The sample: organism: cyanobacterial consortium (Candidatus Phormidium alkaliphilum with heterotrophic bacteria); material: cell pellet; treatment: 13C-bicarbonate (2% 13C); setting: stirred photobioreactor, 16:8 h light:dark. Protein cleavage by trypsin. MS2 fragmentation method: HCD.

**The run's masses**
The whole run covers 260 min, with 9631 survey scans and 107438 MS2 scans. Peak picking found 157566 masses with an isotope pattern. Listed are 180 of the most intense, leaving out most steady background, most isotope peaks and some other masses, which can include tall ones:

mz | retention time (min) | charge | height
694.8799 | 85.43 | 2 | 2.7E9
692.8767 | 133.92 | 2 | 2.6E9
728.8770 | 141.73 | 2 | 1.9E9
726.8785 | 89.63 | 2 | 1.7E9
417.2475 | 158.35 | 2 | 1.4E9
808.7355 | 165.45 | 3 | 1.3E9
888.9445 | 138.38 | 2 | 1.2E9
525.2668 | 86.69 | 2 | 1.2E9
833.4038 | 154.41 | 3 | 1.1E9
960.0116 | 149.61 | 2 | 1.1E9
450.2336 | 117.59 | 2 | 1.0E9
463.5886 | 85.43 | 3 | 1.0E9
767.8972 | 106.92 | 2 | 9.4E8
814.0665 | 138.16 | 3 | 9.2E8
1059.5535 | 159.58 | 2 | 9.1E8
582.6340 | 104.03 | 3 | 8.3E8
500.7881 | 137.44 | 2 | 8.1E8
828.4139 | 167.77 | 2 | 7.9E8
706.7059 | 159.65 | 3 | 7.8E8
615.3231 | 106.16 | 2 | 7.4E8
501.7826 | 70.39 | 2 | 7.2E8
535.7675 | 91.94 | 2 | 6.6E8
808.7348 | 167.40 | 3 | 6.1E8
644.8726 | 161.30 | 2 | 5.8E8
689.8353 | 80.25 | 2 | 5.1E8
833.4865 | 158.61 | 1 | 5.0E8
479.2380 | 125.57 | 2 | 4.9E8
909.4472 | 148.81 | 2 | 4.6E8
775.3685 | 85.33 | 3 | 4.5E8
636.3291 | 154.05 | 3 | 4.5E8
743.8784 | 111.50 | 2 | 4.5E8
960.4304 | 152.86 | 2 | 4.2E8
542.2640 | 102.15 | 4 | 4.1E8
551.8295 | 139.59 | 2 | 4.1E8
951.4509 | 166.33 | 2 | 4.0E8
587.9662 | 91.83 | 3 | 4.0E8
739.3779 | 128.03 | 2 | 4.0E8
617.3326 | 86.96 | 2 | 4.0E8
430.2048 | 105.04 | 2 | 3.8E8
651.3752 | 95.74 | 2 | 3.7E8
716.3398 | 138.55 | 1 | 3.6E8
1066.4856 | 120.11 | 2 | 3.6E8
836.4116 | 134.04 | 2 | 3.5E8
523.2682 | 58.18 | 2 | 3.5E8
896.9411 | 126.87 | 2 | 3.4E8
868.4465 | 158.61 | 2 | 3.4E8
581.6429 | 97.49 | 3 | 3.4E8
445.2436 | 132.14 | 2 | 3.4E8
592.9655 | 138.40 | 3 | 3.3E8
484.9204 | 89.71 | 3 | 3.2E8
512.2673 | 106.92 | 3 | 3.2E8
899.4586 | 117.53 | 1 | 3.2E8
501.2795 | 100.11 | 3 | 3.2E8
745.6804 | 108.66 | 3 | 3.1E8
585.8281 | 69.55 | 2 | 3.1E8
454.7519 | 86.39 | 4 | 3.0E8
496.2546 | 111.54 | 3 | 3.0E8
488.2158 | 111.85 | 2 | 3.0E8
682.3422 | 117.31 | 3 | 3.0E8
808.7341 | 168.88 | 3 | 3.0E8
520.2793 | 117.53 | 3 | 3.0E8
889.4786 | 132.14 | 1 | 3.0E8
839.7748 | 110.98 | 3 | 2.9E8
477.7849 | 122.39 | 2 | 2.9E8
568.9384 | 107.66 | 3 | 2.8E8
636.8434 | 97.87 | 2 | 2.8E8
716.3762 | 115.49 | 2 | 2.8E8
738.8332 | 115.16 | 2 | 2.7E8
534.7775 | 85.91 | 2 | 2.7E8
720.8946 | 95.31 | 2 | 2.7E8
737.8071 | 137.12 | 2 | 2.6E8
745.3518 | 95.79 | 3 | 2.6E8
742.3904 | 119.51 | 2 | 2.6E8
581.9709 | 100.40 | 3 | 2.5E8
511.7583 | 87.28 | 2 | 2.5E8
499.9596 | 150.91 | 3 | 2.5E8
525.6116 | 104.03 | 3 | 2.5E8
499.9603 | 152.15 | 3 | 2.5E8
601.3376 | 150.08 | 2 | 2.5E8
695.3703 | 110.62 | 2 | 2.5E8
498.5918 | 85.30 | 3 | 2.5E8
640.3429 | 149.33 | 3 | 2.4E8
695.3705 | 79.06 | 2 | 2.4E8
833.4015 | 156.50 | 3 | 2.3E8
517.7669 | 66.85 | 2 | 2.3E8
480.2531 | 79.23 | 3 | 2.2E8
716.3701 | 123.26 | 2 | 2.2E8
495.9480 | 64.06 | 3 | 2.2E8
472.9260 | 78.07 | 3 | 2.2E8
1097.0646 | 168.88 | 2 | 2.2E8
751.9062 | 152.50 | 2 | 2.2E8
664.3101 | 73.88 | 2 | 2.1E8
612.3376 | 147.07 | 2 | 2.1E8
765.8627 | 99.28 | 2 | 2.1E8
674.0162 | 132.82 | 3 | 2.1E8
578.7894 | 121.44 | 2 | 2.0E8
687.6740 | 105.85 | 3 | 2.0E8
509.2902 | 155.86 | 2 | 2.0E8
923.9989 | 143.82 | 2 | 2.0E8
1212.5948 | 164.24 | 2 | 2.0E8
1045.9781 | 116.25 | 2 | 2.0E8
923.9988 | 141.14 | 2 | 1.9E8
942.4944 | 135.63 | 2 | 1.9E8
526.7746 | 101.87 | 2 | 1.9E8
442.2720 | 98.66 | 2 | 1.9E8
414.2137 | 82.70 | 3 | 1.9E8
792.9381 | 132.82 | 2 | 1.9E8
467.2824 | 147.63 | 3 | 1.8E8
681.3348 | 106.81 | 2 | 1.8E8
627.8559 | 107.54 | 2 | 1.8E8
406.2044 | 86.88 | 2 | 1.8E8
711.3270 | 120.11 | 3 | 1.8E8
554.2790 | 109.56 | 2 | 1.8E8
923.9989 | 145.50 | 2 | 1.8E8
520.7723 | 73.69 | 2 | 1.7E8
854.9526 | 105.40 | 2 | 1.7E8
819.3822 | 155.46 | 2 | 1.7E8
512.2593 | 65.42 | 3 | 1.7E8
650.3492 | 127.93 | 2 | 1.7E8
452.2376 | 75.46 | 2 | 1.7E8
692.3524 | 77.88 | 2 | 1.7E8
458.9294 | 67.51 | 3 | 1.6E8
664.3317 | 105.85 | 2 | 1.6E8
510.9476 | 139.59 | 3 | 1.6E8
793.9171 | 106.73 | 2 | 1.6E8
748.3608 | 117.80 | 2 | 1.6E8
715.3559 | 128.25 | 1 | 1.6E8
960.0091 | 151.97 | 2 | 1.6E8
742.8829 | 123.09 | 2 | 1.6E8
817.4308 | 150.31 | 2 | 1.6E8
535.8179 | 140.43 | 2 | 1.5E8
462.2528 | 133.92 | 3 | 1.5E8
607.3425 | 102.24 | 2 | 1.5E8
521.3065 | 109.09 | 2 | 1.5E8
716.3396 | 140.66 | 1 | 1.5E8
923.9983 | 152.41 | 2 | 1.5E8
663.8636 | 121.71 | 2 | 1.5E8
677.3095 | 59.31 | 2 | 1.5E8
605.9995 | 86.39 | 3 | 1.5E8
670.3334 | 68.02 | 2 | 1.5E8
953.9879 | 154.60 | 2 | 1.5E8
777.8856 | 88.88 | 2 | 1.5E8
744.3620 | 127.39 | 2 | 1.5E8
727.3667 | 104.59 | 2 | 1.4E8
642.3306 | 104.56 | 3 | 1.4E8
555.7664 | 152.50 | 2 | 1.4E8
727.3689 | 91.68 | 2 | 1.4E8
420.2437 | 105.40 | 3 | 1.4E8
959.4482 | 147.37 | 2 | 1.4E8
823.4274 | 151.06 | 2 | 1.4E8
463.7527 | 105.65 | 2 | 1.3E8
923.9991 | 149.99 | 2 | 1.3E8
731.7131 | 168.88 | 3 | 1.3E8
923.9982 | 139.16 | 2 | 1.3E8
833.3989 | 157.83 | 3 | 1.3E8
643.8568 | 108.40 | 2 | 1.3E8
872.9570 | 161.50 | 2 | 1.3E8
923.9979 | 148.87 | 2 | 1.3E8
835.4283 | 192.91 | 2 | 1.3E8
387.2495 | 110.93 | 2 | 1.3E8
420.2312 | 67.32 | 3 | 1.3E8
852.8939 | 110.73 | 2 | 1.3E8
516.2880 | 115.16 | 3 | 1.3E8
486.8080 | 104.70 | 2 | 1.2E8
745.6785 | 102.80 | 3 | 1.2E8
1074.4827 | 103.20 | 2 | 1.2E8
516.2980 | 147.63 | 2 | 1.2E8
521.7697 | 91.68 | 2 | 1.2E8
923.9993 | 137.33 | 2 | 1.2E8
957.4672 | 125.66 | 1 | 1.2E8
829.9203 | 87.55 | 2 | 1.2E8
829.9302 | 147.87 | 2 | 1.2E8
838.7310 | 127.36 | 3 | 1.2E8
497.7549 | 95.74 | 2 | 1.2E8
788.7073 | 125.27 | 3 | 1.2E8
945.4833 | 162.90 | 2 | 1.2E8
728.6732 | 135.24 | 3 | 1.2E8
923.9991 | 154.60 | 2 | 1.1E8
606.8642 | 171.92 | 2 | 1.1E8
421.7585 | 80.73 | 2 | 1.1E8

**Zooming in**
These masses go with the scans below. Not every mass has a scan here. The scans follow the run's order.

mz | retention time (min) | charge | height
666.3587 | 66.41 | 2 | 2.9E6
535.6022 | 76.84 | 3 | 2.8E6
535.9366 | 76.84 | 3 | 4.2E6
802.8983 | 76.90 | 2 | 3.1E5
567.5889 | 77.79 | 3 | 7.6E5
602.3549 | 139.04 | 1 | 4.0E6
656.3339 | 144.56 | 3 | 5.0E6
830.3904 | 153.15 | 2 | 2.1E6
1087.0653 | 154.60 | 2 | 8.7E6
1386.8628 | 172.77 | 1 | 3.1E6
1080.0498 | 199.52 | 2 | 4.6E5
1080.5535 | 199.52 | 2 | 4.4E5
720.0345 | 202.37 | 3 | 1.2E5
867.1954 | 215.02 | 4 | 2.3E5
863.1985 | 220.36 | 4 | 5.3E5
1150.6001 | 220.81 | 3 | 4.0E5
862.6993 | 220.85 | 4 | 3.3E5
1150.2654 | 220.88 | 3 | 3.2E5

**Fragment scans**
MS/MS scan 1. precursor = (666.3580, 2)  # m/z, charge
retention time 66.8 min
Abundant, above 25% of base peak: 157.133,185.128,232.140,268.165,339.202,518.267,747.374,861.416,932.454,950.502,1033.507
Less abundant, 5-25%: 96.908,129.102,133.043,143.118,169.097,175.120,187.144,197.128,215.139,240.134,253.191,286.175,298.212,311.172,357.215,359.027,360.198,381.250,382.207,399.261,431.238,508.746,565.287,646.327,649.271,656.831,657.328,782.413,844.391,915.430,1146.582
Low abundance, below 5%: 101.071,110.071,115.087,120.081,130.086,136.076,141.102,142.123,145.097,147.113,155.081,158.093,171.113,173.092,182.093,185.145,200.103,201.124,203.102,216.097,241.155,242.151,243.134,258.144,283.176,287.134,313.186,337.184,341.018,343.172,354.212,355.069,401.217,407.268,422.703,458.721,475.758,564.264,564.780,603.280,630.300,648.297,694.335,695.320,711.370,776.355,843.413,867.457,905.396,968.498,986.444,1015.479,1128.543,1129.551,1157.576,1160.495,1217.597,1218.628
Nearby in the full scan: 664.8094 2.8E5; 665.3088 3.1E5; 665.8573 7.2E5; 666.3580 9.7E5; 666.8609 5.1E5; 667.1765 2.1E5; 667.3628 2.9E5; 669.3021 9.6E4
Likeliest peptide: unidentified

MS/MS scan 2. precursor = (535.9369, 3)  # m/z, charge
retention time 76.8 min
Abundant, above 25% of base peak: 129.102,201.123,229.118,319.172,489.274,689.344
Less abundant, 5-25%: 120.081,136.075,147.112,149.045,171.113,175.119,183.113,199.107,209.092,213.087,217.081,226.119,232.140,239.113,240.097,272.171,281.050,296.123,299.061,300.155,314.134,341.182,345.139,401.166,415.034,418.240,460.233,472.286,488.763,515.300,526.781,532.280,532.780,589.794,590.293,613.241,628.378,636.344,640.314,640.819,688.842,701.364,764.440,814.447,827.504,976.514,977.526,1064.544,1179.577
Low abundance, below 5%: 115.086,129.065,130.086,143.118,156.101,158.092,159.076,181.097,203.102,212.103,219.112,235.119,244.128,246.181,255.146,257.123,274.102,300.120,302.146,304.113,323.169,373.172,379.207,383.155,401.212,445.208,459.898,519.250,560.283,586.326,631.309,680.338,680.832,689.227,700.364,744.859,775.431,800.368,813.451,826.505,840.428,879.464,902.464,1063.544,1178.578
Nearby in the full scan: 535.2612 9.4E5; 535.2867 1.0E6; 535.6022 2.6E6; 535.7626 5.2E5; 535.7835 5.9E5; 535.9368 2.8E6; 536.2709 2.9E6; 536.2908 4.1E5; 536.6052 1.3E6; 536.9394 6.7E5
Likeliest peptide: VEPTDSPDKFAVSGR picked at isotope +1
Confidence: confident
Could also be: none
Assignments:
mz,ion
120.081,imm F
143.118,AV-CO internal
158.092,y1-NH3
171.113,AV internal
175.119,y1
181.097,PT-H2O internal
199.107,PT internal
201.123,a2
213.087,PD internal
217.081,TD internal
219.112,FA internal
229.118,b2
232.140,y2
244.128,DK internal
296.123,PTD-H2O internal
300.120,DSP internal
302.146,y3-NH3
304.113,TDS internal
314.134,PTD internal
319.172,y3
341.182,PDK internal
401.166,PTDS internal
401.212,y4-NH3
418.240,y4
488.763,y9++
489.274,y5
532.280,y10++
532.780,y10++ isotope
589.794,y11++
590.293,y11++ isotope
613.241,PTDSPD internal
631.309,y12-H2O++
636.344,y6
640.314,y12++
640.819,y12++ isotope
688.842,y13++
689.344,y13++ isotope
764.440,y7
879.464,y8
976.514,y9
977.526,y9 isotope
1063.544,y10
1064.544,y10 isotope
1178.578,y11
1179.577,y11 isotope

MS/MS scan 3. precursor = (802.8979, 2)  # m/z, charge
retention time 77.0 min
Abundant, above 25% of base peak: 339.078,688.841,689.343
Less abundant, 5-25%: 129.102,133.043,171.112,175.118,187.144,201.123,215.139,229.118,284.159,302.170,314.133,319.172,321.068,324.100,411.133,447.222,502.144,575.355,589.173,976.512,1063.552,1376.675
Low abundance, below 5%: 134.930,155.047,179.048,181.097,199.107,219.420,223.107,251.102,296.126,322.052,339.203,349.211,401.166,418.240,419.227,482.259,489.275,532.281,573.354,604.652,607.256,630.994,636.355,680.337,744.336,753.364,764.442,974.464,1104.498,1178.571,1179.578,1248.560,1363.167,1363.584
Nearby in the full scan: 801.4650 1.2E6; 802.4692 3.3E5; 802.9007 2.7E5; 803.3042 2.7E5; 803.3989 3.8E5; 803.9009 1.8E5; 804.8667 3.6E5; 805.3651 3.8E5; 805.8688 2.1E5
Likeliest peptide: VEPTDSPDKFAVSGR
Confidence: confident
Could also be: none
Assignments:
mz,ion
175.118,y1
201.123,a2
229.118,b2
296.126,PTD-H2O internal
314.133,PTD internal
319.172,y3
401.166,PTDS internal
418.240,y4
489.275,y5
532.281,y10++
636.355,y6
680.337,y13-NH3++
688.841,y13++
689.343,y13++ isotope
753.364,y14++
764.442,y7
976.512,y9
1063.552,y10
1178.571,y11
1179.578,y11 isotope
1376.675,y13

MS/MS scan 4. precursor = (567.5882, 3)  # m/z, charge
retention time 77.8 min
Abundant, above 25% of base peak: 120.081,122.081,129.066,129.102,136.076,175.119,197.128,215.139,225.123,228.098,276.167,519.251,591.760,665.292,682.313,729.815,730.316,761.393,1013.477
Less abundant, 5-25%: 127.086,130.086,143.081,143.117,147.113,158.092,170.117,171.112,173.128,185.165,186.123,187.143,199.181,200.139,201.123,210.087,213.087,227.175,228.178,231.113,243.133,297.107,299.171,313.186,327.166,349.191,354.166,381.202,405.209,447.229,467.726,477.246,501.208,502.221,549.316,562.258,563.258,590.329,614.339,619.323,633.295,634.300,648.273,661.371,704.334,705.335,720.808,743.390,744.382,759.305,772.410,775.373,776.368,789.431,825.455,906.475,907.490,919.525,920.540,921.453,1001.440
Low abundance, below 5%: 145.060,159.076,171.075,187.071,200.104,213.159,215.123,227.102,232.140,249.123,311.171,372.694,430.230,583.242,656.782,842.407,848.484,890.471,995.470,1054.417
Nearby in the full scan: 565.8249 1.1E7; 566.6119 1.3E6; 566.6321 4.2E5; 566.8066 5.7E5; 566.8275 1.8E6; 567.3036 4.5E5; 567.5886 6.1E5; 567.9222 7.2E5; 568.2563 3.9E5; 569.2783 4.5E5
Likeliest peptide: EIEFGRDGDYNETR
Confidence: confident
Could also be: none
Assignments:
mz,ion
120.081,imm F
136.076,imm Y
158.092,y1-NH3
175.119,y1
215.139,a2
225.123,b2-H2O
243.133,b2
276.167,y2
354.166,b3-H2O
405.209,y3
502.221,y4-NH3
519.251,b4
563.258,y9++
583.242,b10-NH3++
591.760,b10++
656.782,y11-NH3++
665.292,y11++
682.313,y5
720.808,y12-H2O++
729.815,y12++
730.316,y12++ isotope
1001.440,b9-H2O

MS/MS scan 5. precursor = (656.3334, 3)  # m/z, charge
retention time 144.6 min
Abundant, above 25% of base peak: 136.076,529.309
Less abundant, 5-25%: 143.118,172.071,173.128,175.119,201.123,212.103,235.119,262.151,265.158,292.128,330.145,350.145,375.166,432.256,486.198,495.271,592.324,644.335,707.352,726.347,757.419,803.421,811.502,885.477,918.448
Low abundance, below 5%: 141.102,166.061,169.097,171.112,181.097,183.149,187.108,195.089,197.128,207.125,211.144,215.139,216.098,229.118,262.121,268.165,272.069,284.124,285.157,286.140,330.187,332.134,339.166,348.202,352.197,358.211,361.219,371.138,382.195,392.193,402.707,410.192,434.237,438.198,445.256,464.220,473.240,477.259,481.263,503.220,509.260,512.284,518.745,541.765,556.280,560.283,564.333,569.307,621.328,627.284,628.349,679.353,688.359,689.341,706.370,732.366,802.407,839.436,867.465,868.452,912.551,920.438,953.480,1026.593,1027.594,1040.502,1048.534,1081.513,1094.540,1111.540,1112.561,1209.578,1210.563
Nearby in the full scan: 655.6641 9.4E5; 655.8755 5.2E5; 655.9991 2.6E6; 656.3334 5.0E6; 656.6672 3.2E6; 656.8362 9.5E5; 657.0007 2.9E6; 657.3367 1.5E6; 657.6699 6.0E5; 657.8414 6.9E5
Likeliest peptide: DPHPLFPDYQIDPAVSR
Confidence: probable
Could also be: none
Assignments:
mz,ion
136.076,imm Y
141.102,PA-CO internal
143.118,AV-CO internal
169.097,PA internal
171.112,AV internal
175.119,y1
183.149,PL-CO internal
187.108,VS internal
201.123,ID-CO internal
207.125,PH-CO internal
211.144,PL internal
229.118,ID internal
235.119,PH internal
262.151,y2
265.158,y5++
268.165,PAV internal
284.124,DPA internal
292.128,YQ internal
332.134,b3-H2O
348.202,HPL internal
350.145,b3
358.211,PLF internal
361.219,y3
402.707,b7++
432.256,y4
434.237,y8-H2O++
445.256,PHPL internal
473.240,LFPD internal
495.271,HPLF internal
512.284,y5-NH3
529.309,y5
560.283,b5
592.324,PHPLF internal
644.335,y6
679.353,a6
689.341,b6-H2O
707.352,b6
757.419,y7
867.465,y8-H2O
868.452,y8-NH3
885.477,y8
1048.534,y9
1210.563,b10

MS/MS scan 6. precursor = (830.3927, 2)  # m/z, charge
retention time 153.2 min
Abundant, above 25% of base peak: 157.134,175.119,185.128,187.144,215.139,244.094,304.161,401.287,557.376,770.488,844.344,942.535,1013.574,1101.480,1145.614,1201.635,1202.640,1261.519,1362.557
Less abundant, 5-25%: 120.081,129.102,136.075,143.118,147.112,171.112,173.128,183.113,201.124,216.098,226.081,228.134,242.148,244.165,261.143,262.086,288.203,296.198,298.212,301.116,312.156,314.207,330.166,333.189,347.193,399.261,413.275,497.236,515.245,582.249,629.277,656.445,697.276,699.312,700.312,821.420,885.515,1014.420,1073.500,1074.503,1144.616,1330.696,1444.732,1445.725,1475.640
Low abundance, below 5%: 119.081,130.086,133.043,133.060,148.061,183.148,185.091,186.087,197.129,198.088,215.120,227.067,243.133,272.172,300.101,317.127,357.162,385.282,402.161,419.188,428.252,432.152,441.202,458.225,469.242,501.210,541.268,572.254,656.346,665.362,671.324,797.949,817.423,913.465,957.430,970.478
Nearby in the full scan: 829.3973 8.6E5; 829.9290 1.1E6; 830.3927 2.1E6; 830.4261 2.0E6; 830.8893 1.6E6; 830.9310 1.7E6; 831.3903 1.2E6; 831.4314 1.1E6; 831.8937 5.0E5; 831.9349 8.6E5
Likeliest peptide: AILTC(cam)SGIFDYDER
Confidence: probable
Could also be: none
Assignments:
mz,ion
120.081,imm F
133.043,imm C(cam)
136.075,imm Y
157.134,a2
175.119,y1
185.128,b2
298.212,b3
304.161,y2
399.261,b4
402.161,y3-NH3
419.188,y3
582.249,y4
697.276,y5
844.344,y6
957.430,y7
1101.480,y9
1261.519,y10
1362.557,y11
1475.640,y12

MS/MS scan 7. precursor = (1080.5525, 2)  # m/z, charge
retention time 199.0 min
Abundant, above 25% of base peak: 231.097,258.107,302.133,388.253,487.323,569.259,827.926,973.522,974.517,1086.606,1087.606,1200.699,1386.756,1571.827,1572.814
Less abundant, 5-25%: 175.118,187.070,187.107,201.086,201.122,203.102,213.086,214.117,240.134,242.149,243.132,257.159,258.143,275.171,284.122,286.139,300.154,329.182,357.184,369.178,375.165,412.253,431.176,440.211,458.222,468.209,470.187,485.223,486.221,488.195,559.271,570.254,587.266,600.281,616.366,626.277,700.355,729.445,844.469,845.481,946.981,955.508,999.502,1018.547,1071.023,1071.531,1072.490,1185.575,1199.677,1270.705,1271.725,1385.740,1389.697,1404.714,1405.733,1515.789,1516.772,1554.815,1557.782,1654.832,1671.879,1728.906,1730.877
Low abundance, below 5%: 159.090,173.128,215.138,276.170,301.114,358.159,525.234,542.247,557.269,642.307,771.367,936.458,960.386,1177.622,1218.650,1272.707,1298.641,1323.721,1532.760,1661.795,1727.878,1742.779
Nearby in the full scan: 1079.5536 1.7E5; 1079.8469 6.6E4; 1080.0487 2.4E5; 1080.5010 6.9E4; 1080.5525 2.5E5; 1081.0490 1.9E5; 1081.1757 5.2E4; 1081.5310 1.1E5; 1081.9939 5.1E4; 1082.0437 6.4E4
Likeliest peptide: TEAEGVGEDAIIEDLEVLQK picked at isotope +2
Confidence: probable
Could also be: none
Assignments:
mz,ion
203.102,a2
213.086,b2-H2O
214.117,GVG internal
231.097,b2
257.159,y2-H2O
258.107,AEG internal
258.143,y2-NH3
275.171,y2
284.122,b3-H2O
286.139,EGV internal
300.154,DAI internal
302.133,b3
358.159,IED internal
388.253,y3
431.176,b4
470.187,b5-H2O
487.323,y4
488.195,b5
559.271,a6
569.259,b6-H2O
587.266,b6
616.366,y5
626.277,b7-H2O
729.445,y6
844.469,y7
845.481,y7 isotope
955.508,y8-H2O
973.522,y8
1071.023,precursor-NH3++
1071.531,precursor-NH3++ isotope
1072.490,b11
1086.606,y9
1087.606,y9 isotope
1185.575,b12
1199.677,y10
1270.705,y11
1385.740,y12
1554.815,y14-NH3
1571.827,y14
1727.878,y16

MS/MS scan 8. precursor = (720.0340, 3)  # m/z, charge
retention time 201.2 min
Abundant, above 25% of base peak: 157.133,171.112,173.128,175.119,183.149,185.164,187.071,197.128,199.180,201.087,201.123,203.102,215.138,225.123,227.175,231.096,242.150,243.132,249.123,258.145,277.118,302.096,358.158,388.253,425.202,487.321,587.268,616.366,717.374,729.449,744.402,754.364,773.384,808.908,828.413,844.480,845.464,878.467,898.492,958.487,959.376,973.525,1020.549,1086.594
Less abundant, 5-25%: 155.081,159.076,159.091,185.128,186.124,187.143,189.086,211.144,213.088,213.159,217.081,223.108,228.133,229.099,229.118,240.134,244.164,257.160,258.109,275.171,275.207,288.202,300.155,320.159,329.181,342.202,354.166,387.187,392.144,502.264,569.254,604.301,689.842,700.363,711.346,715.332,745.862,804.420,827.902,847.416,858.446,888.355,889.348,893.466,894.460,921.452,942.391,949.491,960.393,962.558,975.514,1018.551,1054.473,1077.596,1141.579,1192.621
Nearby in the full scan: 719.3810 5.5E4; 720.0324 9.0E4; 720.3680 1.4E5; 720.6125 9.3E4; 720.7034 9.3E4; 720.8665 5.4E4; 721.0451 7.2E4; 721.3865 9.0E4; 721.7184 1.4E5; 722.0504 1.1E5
Likeliest peptide: TEAEGVGEDAIIEDLEVLQK
Confidence: probable
Could also be: none
Assignments:
mz,ion
203.102,a2
213.088,b2-H2O
231.096,b2
244.164,y4++
257.160,y2-H2O
258.109,AEG internal
258.145,y2-NH3
275.171,y2
300.155,DAI internal
302.096,GED internal
342.202,LEV internal
358.158,IED internal
388.253,y3
487.321,y4
569.254,b6-H2O
587.268,b6
616.366,y5
729.449,y6
844.480,y7
888.355,b9
959.376,b10
973.525,y8
1054.473,b11-H2O
1086.594,y9

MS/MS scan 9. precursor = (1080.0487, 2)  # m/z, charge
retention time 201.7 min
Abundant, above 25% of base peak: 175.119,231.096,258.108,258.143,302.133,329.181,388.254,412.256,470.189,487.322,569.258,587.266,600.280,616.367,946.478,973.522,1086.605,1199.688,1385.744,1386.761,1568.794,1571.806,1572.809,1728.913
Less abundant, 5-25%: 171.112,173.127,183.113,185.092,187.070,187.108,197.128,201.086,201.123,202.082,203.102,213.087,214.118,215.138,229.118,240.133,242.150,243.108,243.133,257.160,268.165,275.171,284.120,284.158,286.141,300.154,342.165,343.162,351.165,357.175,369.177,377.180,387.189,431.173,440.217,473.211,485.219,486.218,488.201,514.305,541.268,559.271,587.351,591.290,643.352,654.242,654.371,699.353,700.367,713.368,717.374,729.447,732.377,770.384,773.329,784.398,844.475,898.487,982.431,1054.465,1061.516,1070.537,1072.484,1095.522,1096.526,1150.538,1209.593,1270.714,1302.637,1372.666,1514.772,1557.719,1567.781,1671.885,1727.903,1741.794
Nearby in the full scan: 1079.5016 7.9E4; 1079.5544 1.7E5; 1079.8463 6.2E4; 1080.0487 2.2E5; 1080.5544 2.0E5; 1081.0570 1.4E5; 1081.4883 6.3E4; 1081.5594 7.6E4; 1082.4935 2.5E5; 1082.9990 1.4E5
Likeliest peptide: TEAEGVGEDAIIEDLEVLQK picked at isotope +1
Confidence: confident
Could also be: none
Assignments:
mz,ion
187.070,EG internal
201.086,EA internal
201.123,DL-CO internal
203.102,a2
213.087,b2-H2O
214.118,GVG internal
215.138,IE-CO internal
229.118,DL internal
231.096,b2
242.150,LQ internal
243.133,IE internal
257.160,y2-H2O
258.108,AEG internal
258.143,y2-NH3
275.171,y2
284.120,b3-H2O
286.141,EGV internal
300.154,DAI internal
302.133,b3
343.162,EGVG internal
357.175,AEGV internal
388.254,y3
431.173,b4
470.189,b5-H2O
487.322,y4
488.201,b5
559.271,a6
569.258,b6-H2O
587.266,b6
616.367,y5
729.447,y6
773.329,b8
844.475,y7
973.522,y8
1054.465,b11-H2O
1070.537,precursor-H2O++
1072.484,b11
1086.605,y9
1199.688,y10
1270.714,y11
1385.744,y12
1514.772,y13
1571.806,y14
1572.809,y14 isotope
1727.903,y16
1728.913,y16 isotope

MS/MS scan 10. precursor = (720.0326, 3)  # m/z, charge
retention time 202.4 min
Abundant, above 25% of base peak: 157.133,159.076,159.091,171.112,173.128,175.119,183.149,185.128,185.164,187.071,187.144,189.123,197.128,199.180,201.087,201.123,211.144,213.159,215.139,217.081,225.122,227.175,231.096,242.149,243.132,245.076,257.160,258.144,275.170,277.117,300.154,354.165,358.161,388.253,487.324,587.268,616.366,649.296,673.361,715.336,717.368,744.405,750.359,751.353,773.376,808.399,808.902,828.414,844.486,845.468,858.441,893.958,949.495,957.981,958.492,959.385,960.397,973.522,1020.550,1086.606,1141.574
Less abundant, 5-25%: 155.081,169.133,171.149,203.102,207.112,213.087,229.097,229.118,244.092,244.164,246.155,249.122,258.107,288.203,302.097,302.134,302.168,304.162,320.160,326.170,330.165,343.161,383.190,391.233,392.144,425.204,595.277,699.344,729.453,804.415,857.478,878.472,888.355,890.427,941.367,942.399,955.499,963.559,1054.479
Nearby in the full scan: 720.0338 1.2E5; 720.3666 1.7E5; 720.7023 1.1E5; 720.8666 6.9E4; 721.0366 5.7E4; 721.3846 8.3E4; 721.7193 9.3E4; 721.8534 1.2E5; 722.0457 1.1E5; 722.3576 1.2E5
Same precursor as scan 8. Shared peaks include that scan's y3, y4, y4++, y5, y6, y7, y8 and y9.
Likeliest peptide: TEAEGVGEDAIIEDLEVLQK
Confidence: confident
Could also be: none
Assignments:
mz,ion
203.102,a2
213.087,b2-H2O
231.096,b2
244.164,y4++
257.160,y2-H2O
258.144,y2-NH3
275.170,y2
302.134,b3
388.253,y3
487.324,y4
587.268,b6
616.366,y5
729.453,y6
844.486,y7
888.355,b9
941.367,b10-H2O
955.499,y8-H2O
959.385,b10
960.397,b10 isotope
973.522,y8
1054.479,b11-H2O
1086.606,y9

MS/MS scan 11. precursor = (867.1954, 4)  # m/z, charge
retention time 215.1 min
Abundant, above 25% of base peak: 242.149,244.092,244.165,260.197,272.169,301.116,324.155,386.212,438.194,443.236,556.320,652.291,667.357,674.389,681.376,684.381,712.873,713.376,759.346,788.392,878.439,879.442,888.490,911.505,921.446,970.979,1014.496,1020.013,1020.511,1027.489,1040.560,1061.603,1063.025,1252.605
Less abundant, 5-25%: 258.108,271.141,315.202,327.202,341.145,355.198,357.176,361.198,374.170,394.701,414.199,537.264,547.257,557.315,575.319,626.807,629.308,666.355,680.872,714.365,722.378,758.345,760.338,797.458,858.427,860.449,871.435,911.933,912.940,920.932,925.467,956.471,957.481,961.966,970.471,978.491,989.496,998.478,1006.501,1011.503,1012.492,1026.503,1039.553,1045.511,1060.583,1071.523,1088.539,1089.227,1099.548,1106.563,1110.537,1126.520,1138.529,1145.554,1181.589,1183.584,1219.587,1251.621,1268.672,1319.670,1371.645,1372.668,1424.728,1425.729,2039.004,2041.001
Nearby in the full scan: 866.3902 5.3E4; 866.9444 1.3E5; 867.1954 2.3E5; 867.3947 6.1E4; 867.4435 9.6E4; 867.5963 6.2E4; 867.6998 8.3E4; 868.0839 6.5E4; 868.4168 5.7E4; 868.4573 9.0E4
Likeliest peptide: EGDVLAFAHGFNIHFGQVVPPENVDVVM(ox)IAPK picked at isotope +3
Confidence: probable
Could also be: none
Assignments:
mz,ion
244.165,y2
315.202,y3
575.319,y5
674.389,y6
680.872,y13-CH4SO++
681.376,y13-CH4SO++ isotope
712.873,y13++
713.376,y13++ isotope
888.490,y8
911.933,b17-H2O++
920.932,b17++
961.966,b18-NH3++
970.471,b18++
970.979,b18++ isotope
1011.503,b19-NH3++
1012.492,b28+++
1020.013,b19++
1020.511,b19++ isotope
1126.520,b11-H2O
1181.589,b22++
1371.645,b13
1424.728,y13
1425.729,y13 isotope
2039.004,b19

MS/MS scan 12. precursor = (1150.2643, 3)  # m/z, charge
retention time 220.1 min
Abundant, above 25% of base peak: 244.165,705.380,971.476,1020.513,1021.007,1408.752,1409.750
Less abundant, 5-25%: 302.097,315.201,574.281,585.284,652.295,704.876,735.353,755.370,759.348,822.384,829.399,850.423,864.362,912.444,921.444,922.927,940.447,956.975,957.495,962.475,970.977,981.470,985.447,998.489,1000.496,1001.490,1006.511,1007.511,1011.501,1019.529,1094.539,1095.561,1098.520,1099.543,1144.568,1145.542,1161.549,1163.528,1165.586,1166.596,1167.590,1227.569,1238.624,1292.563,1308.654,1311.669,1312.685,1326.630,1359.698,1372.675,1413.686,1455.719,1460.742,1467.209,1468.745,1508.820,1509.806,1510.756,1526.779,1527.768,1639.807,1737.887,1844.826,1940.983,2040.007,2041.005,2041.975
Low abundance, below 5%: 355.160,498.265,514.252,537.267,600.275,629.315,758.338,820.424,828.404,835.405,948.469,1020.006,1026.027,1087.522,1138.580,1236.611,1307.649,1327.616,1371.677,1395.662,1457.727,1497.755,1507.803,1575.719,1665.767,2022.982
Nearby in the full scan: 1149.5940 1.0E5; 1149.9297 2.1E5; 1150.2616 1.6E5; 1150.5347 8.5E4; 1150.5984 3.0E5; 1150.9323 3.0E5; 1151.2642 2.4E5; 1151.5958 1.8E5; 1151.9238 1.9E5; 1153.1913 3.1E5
Likeliest peptide: EGDVLAFAHGFN(deam)IHFGQVVPPENVDVVMIAPK picked at isotope +1
Confidence: unlikely
Could also be: EGDVLAFAHGFNIHFGQ(deam)VVPPENVDVVMIAPK picked at isotope +1 [unlikely]; EGDVLAFAHGFNIHFGQVVPPENVDVVMIAPK picked at isotope +2 [unlikely]
Assignments under the best match:
mz,ion
244.165,y2
302.097,b3
315.201,y3
514.252,b5
537.267,PPENV internal
585.284,b6
652.295,PPENVD internal
704.876,y13++
705.380,y13++ isotope
755.370,b14++
912.444,b17-H2O++
921.444,b17++
940.447,b9
970.977,b18++
971.476,b18++ isotope
1011.501,b19-H2O++
1020.513,b19++
1021.007,b19++ isotope
1372.675,b13
1395.662,b26++
1408.752,y13
1409.750,y13 isotope
1507.803,y14
1510.756,b28++
2022.982,b19-NH3
2040.007,b19
2041.005,b19 isotope

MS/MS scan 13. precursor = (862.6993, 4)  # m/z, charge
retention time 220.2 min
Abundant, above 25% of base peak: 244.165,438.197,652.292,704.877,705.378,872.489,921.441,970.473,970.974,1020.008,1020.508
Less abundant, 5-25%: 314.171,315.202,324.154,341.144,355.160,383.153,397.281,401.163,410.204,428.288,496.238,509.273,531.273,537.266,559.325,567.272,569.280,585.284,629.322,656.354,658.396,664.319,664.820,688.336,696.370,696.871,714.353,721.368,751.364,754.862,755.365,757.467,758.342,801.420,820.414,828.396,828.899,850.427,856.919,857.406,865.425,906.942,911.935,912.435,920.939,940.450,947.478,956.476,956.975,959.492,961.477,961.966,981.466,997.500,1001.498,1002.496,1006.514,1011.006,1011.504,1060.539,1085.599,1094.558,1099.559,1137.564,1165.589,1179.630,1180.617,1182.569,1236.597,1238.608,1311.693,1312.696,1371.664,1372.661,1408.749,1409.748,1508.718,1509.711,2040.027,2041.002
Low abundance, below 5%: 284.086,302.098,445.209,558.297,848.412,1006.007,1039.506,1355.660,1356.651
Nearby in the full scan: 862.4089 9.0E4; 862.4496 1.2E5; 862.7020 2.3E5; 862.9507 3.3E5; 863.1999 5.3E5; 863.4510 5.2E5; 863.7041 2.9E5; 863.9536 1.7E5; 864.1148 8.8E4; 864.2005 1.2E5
Likeliest peptide: EGDVLAFAHGFNIHFGQVVPPENVDVVMIAPK picked at isotope +1
Confidence: confident
Could also be: none
Assignments:
mz,ion
244.165,y2
284.086,b3-H2O
302.098,b3
314.171,VDV internal
315.202,y3
324.154,PPE internal
341.144,PEN internal
383.153,b4-H2O
401.163,b4
428.288,y4
438.197,PPEN internal
445.209,DVVM internal
496.238,b5-H2O
537.266,PPENV internal
559.325,y5
567.272,b6-H2O
585.284,b6
652.292,PPENVD internal
656.354,y12++
658.396,y6
696.370,y13-NH3++
696.871,y13-NH3++ isotope
704.877,y13++
705.378,y13++ isotope
754.862,b14++
755.365,b14++ isotope
757.467,y7
828.396,b15++
828.899,b15++ isotope
872.489,y8
911.935,b17-H2O++
912.435,b17-NH3++
920.939,b17++
921.441,b17++ isotope
940.450,b9
961.477,b18-H2O++
961.966,b18-NH3++
970.473,b18++
970.974,b18++ isotope
1011.006,b19-H2O++
1011.504,b19-NH3++
1020.008,b19++
1020.508,b19++ isotope
1085.599,y10
1238.608,b23++
1311.693,y12
1312.696,y12 isotope
1371.664,b13
1372.661,b13 isotope
1408.749,y13
1409.748,y13 isotope
1508.718,b14
1509.711,b14 isotope

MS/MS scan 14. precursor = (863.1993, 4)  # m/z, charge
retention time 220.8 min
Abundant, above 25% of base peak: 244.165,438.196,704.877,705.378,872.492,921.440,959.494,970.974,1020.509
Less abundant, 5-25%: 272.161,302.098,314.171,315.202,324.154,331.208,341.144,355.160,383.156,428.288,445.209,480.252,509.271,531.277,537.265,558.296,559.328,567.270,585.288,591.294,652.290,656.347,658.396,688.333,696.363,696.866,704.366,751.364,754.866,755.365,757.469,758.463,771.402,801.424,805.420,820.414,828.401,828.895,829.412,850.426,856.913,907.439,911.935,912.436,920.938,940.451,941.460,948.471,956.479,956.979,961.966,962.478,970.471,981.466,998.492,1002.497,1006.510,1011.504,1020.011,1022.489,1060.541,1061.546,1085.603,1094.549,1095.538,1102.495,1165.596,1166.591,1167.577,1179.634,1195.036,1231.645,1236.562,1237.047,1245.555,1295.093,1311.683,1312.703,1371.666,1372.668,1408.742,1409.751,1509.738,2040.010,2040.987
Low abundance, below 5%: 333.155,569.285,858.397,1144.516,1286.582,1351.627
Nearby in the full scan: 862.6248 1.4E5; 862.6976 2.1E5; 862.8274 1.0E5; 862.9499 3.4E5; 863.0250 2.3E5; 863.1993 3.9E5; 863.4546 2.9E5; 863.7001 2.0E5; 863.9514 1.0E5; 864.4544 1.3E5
Likeliest peptide: EGDVLAFAHGFNIHFGQVVPPENVDVVMIAPK picked at isotope +3
Confidence: confident
Could also be: none
Assignments:
mz,ion
244.165,y2
302.098,b3
314.171,VDV internal
315.202,y3
324.154,PPE internal
333.155,FGQ internal
341.144,PEN internal
383.156,b4-H2O
428.288,y4
438.196,PPEN internal
445.209,DVVM internal
537.265,PPENV internal
559.328,y5
567.270,b6-H2O
585.288,b6
652.290,PPENVD internal
656.347,y12++
658.396,y6
696.363,y13-NH3++
696.866,y13-NH3++ isotope
704.877,y13++
705.378,y13++ isotope
754.866,b14++
755.365,b14++ isotope
757.469,y7
828.401,b15++
828.895,b15++ isotope
856.913,b16++
872.492,y8
911.935,b17-H2O++
912.436,b17-NH3++
920.938,b17++
921.440,b17++ isotope
940.451,b9
941.460,b9 isotope
961.966,b18-NH3++
970.471,b18++
970.974,b18++ isotope
1011.504,b19-NH3++
1020.011,b19++
1020.509,b19++ isotope
1085.603,y10
1311.683,y12
1371.666,b13
1372.668,b13 isotope
1408.742,y13
1409.751,y13 isotope

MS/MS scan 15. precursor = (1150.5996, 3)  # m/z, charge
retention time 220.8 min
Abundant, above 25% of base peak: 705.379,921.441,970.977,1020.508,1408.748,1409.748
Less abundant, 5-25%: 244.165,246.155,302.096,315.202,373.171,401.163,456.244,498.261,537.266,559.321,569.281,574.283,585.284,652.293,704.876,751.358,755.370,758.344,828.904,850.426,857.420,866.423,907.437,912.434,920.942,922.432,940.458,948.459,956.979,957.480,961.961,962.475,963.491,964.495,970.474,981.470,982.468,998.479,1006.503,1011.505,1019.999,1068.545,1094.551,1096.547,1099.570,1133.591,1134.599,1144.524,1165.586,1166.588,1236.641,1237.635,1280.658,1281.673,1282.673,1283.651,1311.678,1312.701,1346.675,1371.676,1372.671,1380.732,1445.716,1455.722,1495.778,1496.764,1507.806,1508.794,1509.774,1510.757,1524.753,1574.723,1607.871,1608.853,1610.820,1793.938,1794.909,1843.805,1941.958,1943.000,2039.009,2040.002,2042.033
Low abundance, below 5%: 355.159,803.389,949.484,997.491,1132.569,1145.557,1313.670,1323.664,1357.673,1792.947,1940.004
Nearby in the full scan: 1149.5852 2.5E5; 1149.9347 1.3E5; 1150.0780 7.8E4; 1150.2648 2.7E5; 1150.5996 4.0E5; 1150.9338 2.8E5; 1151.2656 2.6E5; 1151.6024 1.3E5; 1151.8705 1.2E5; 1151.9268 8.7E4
Likeliest peptide: EGDVLAFAHGFNIHFGQVVPPENVDVVMIAPK picked at isotope +3
Confidence: likely
Could also be: none
Assignments:
mz,ion
244.165,y2
302.096,b3
315.202,y3
373.171,a4
401.163,b4
537.266,PPENV internal
559.321,y5
585.284,b6
652.293,PPENVD internal
704.876,y13++
705.379,y13++ isotope
803.389,b8
912.434,b17-NH3++
920.942,b17++
921.441,b17++ isotope
922.432,b9-H2O
940.458,b9
961.961,b18-NH3++
970.474,b18++
970.977,b18++ isotope
997.491,b10
1011.505,b19-NH3++
1019.999,b19++
1020.508,b19++ isotope
1068.545,b20++
1144.524,b11
1311.678,y12
1313.670,y24-H2O++
1371.676,b13
1372.671,b13 isotope
1408.748,y13
1409.748,y13 isotope
1507.806,y14
2039.009,b19
2040.002,b19 isotope

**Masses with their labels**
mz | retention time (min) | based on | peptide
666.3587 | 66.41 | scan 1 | not assigned
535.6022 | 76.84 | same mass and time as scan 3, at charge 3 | VEPTDSPDKFAVSGR
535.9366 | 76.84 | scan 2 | VEPTDSPDKFAVSGR picked at isotope +1
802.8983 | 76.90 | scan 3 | VEPTDSPDKFAVSGR
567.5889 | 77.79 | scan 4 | EIEFGRDGDYNETR
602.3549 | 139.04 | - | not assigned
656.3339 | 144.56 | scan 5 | DPHPLFPDYQIDPAVSR
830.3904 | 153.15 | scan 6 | AILTC(cam)SGIFDYDER
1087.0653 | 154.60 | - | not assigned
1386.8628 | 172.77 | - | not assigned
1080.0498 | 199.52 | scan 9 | TEAEGVGEDAIIEDLEVLQK picked at isotope +1
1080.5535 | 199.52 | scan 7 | TEAEGVGEDAIIEDLEVLQK picked at isotope +2
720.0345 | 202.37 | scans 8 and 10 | TEAEGVGEDAIIEDLEVLQK
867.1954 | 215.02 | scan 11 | EGDVLAFAHGFNIHFGQVVPPENVDVVM(ox)IAPK picked at isotope +3
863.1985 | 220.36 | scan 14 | EGDVLAFAHGFNIHFGQVVPPENVDVVMIAPK picked at isotope +3
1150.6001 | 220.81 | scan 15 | EGDVLAFAHGFNIHFGQVVPPENVDVVMIAPK picked at isotope +3 (uncertain)
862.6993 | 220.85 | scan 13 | EGDVLAFAHGFNIHFGQVVPPENVDVVMIAPK picked at isotope +1
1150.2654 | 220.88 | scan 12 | EGDVLAFAHGFN(deam)IHFGQVVPPENVDVVMIAPK picked at isotope +1 (only a guess)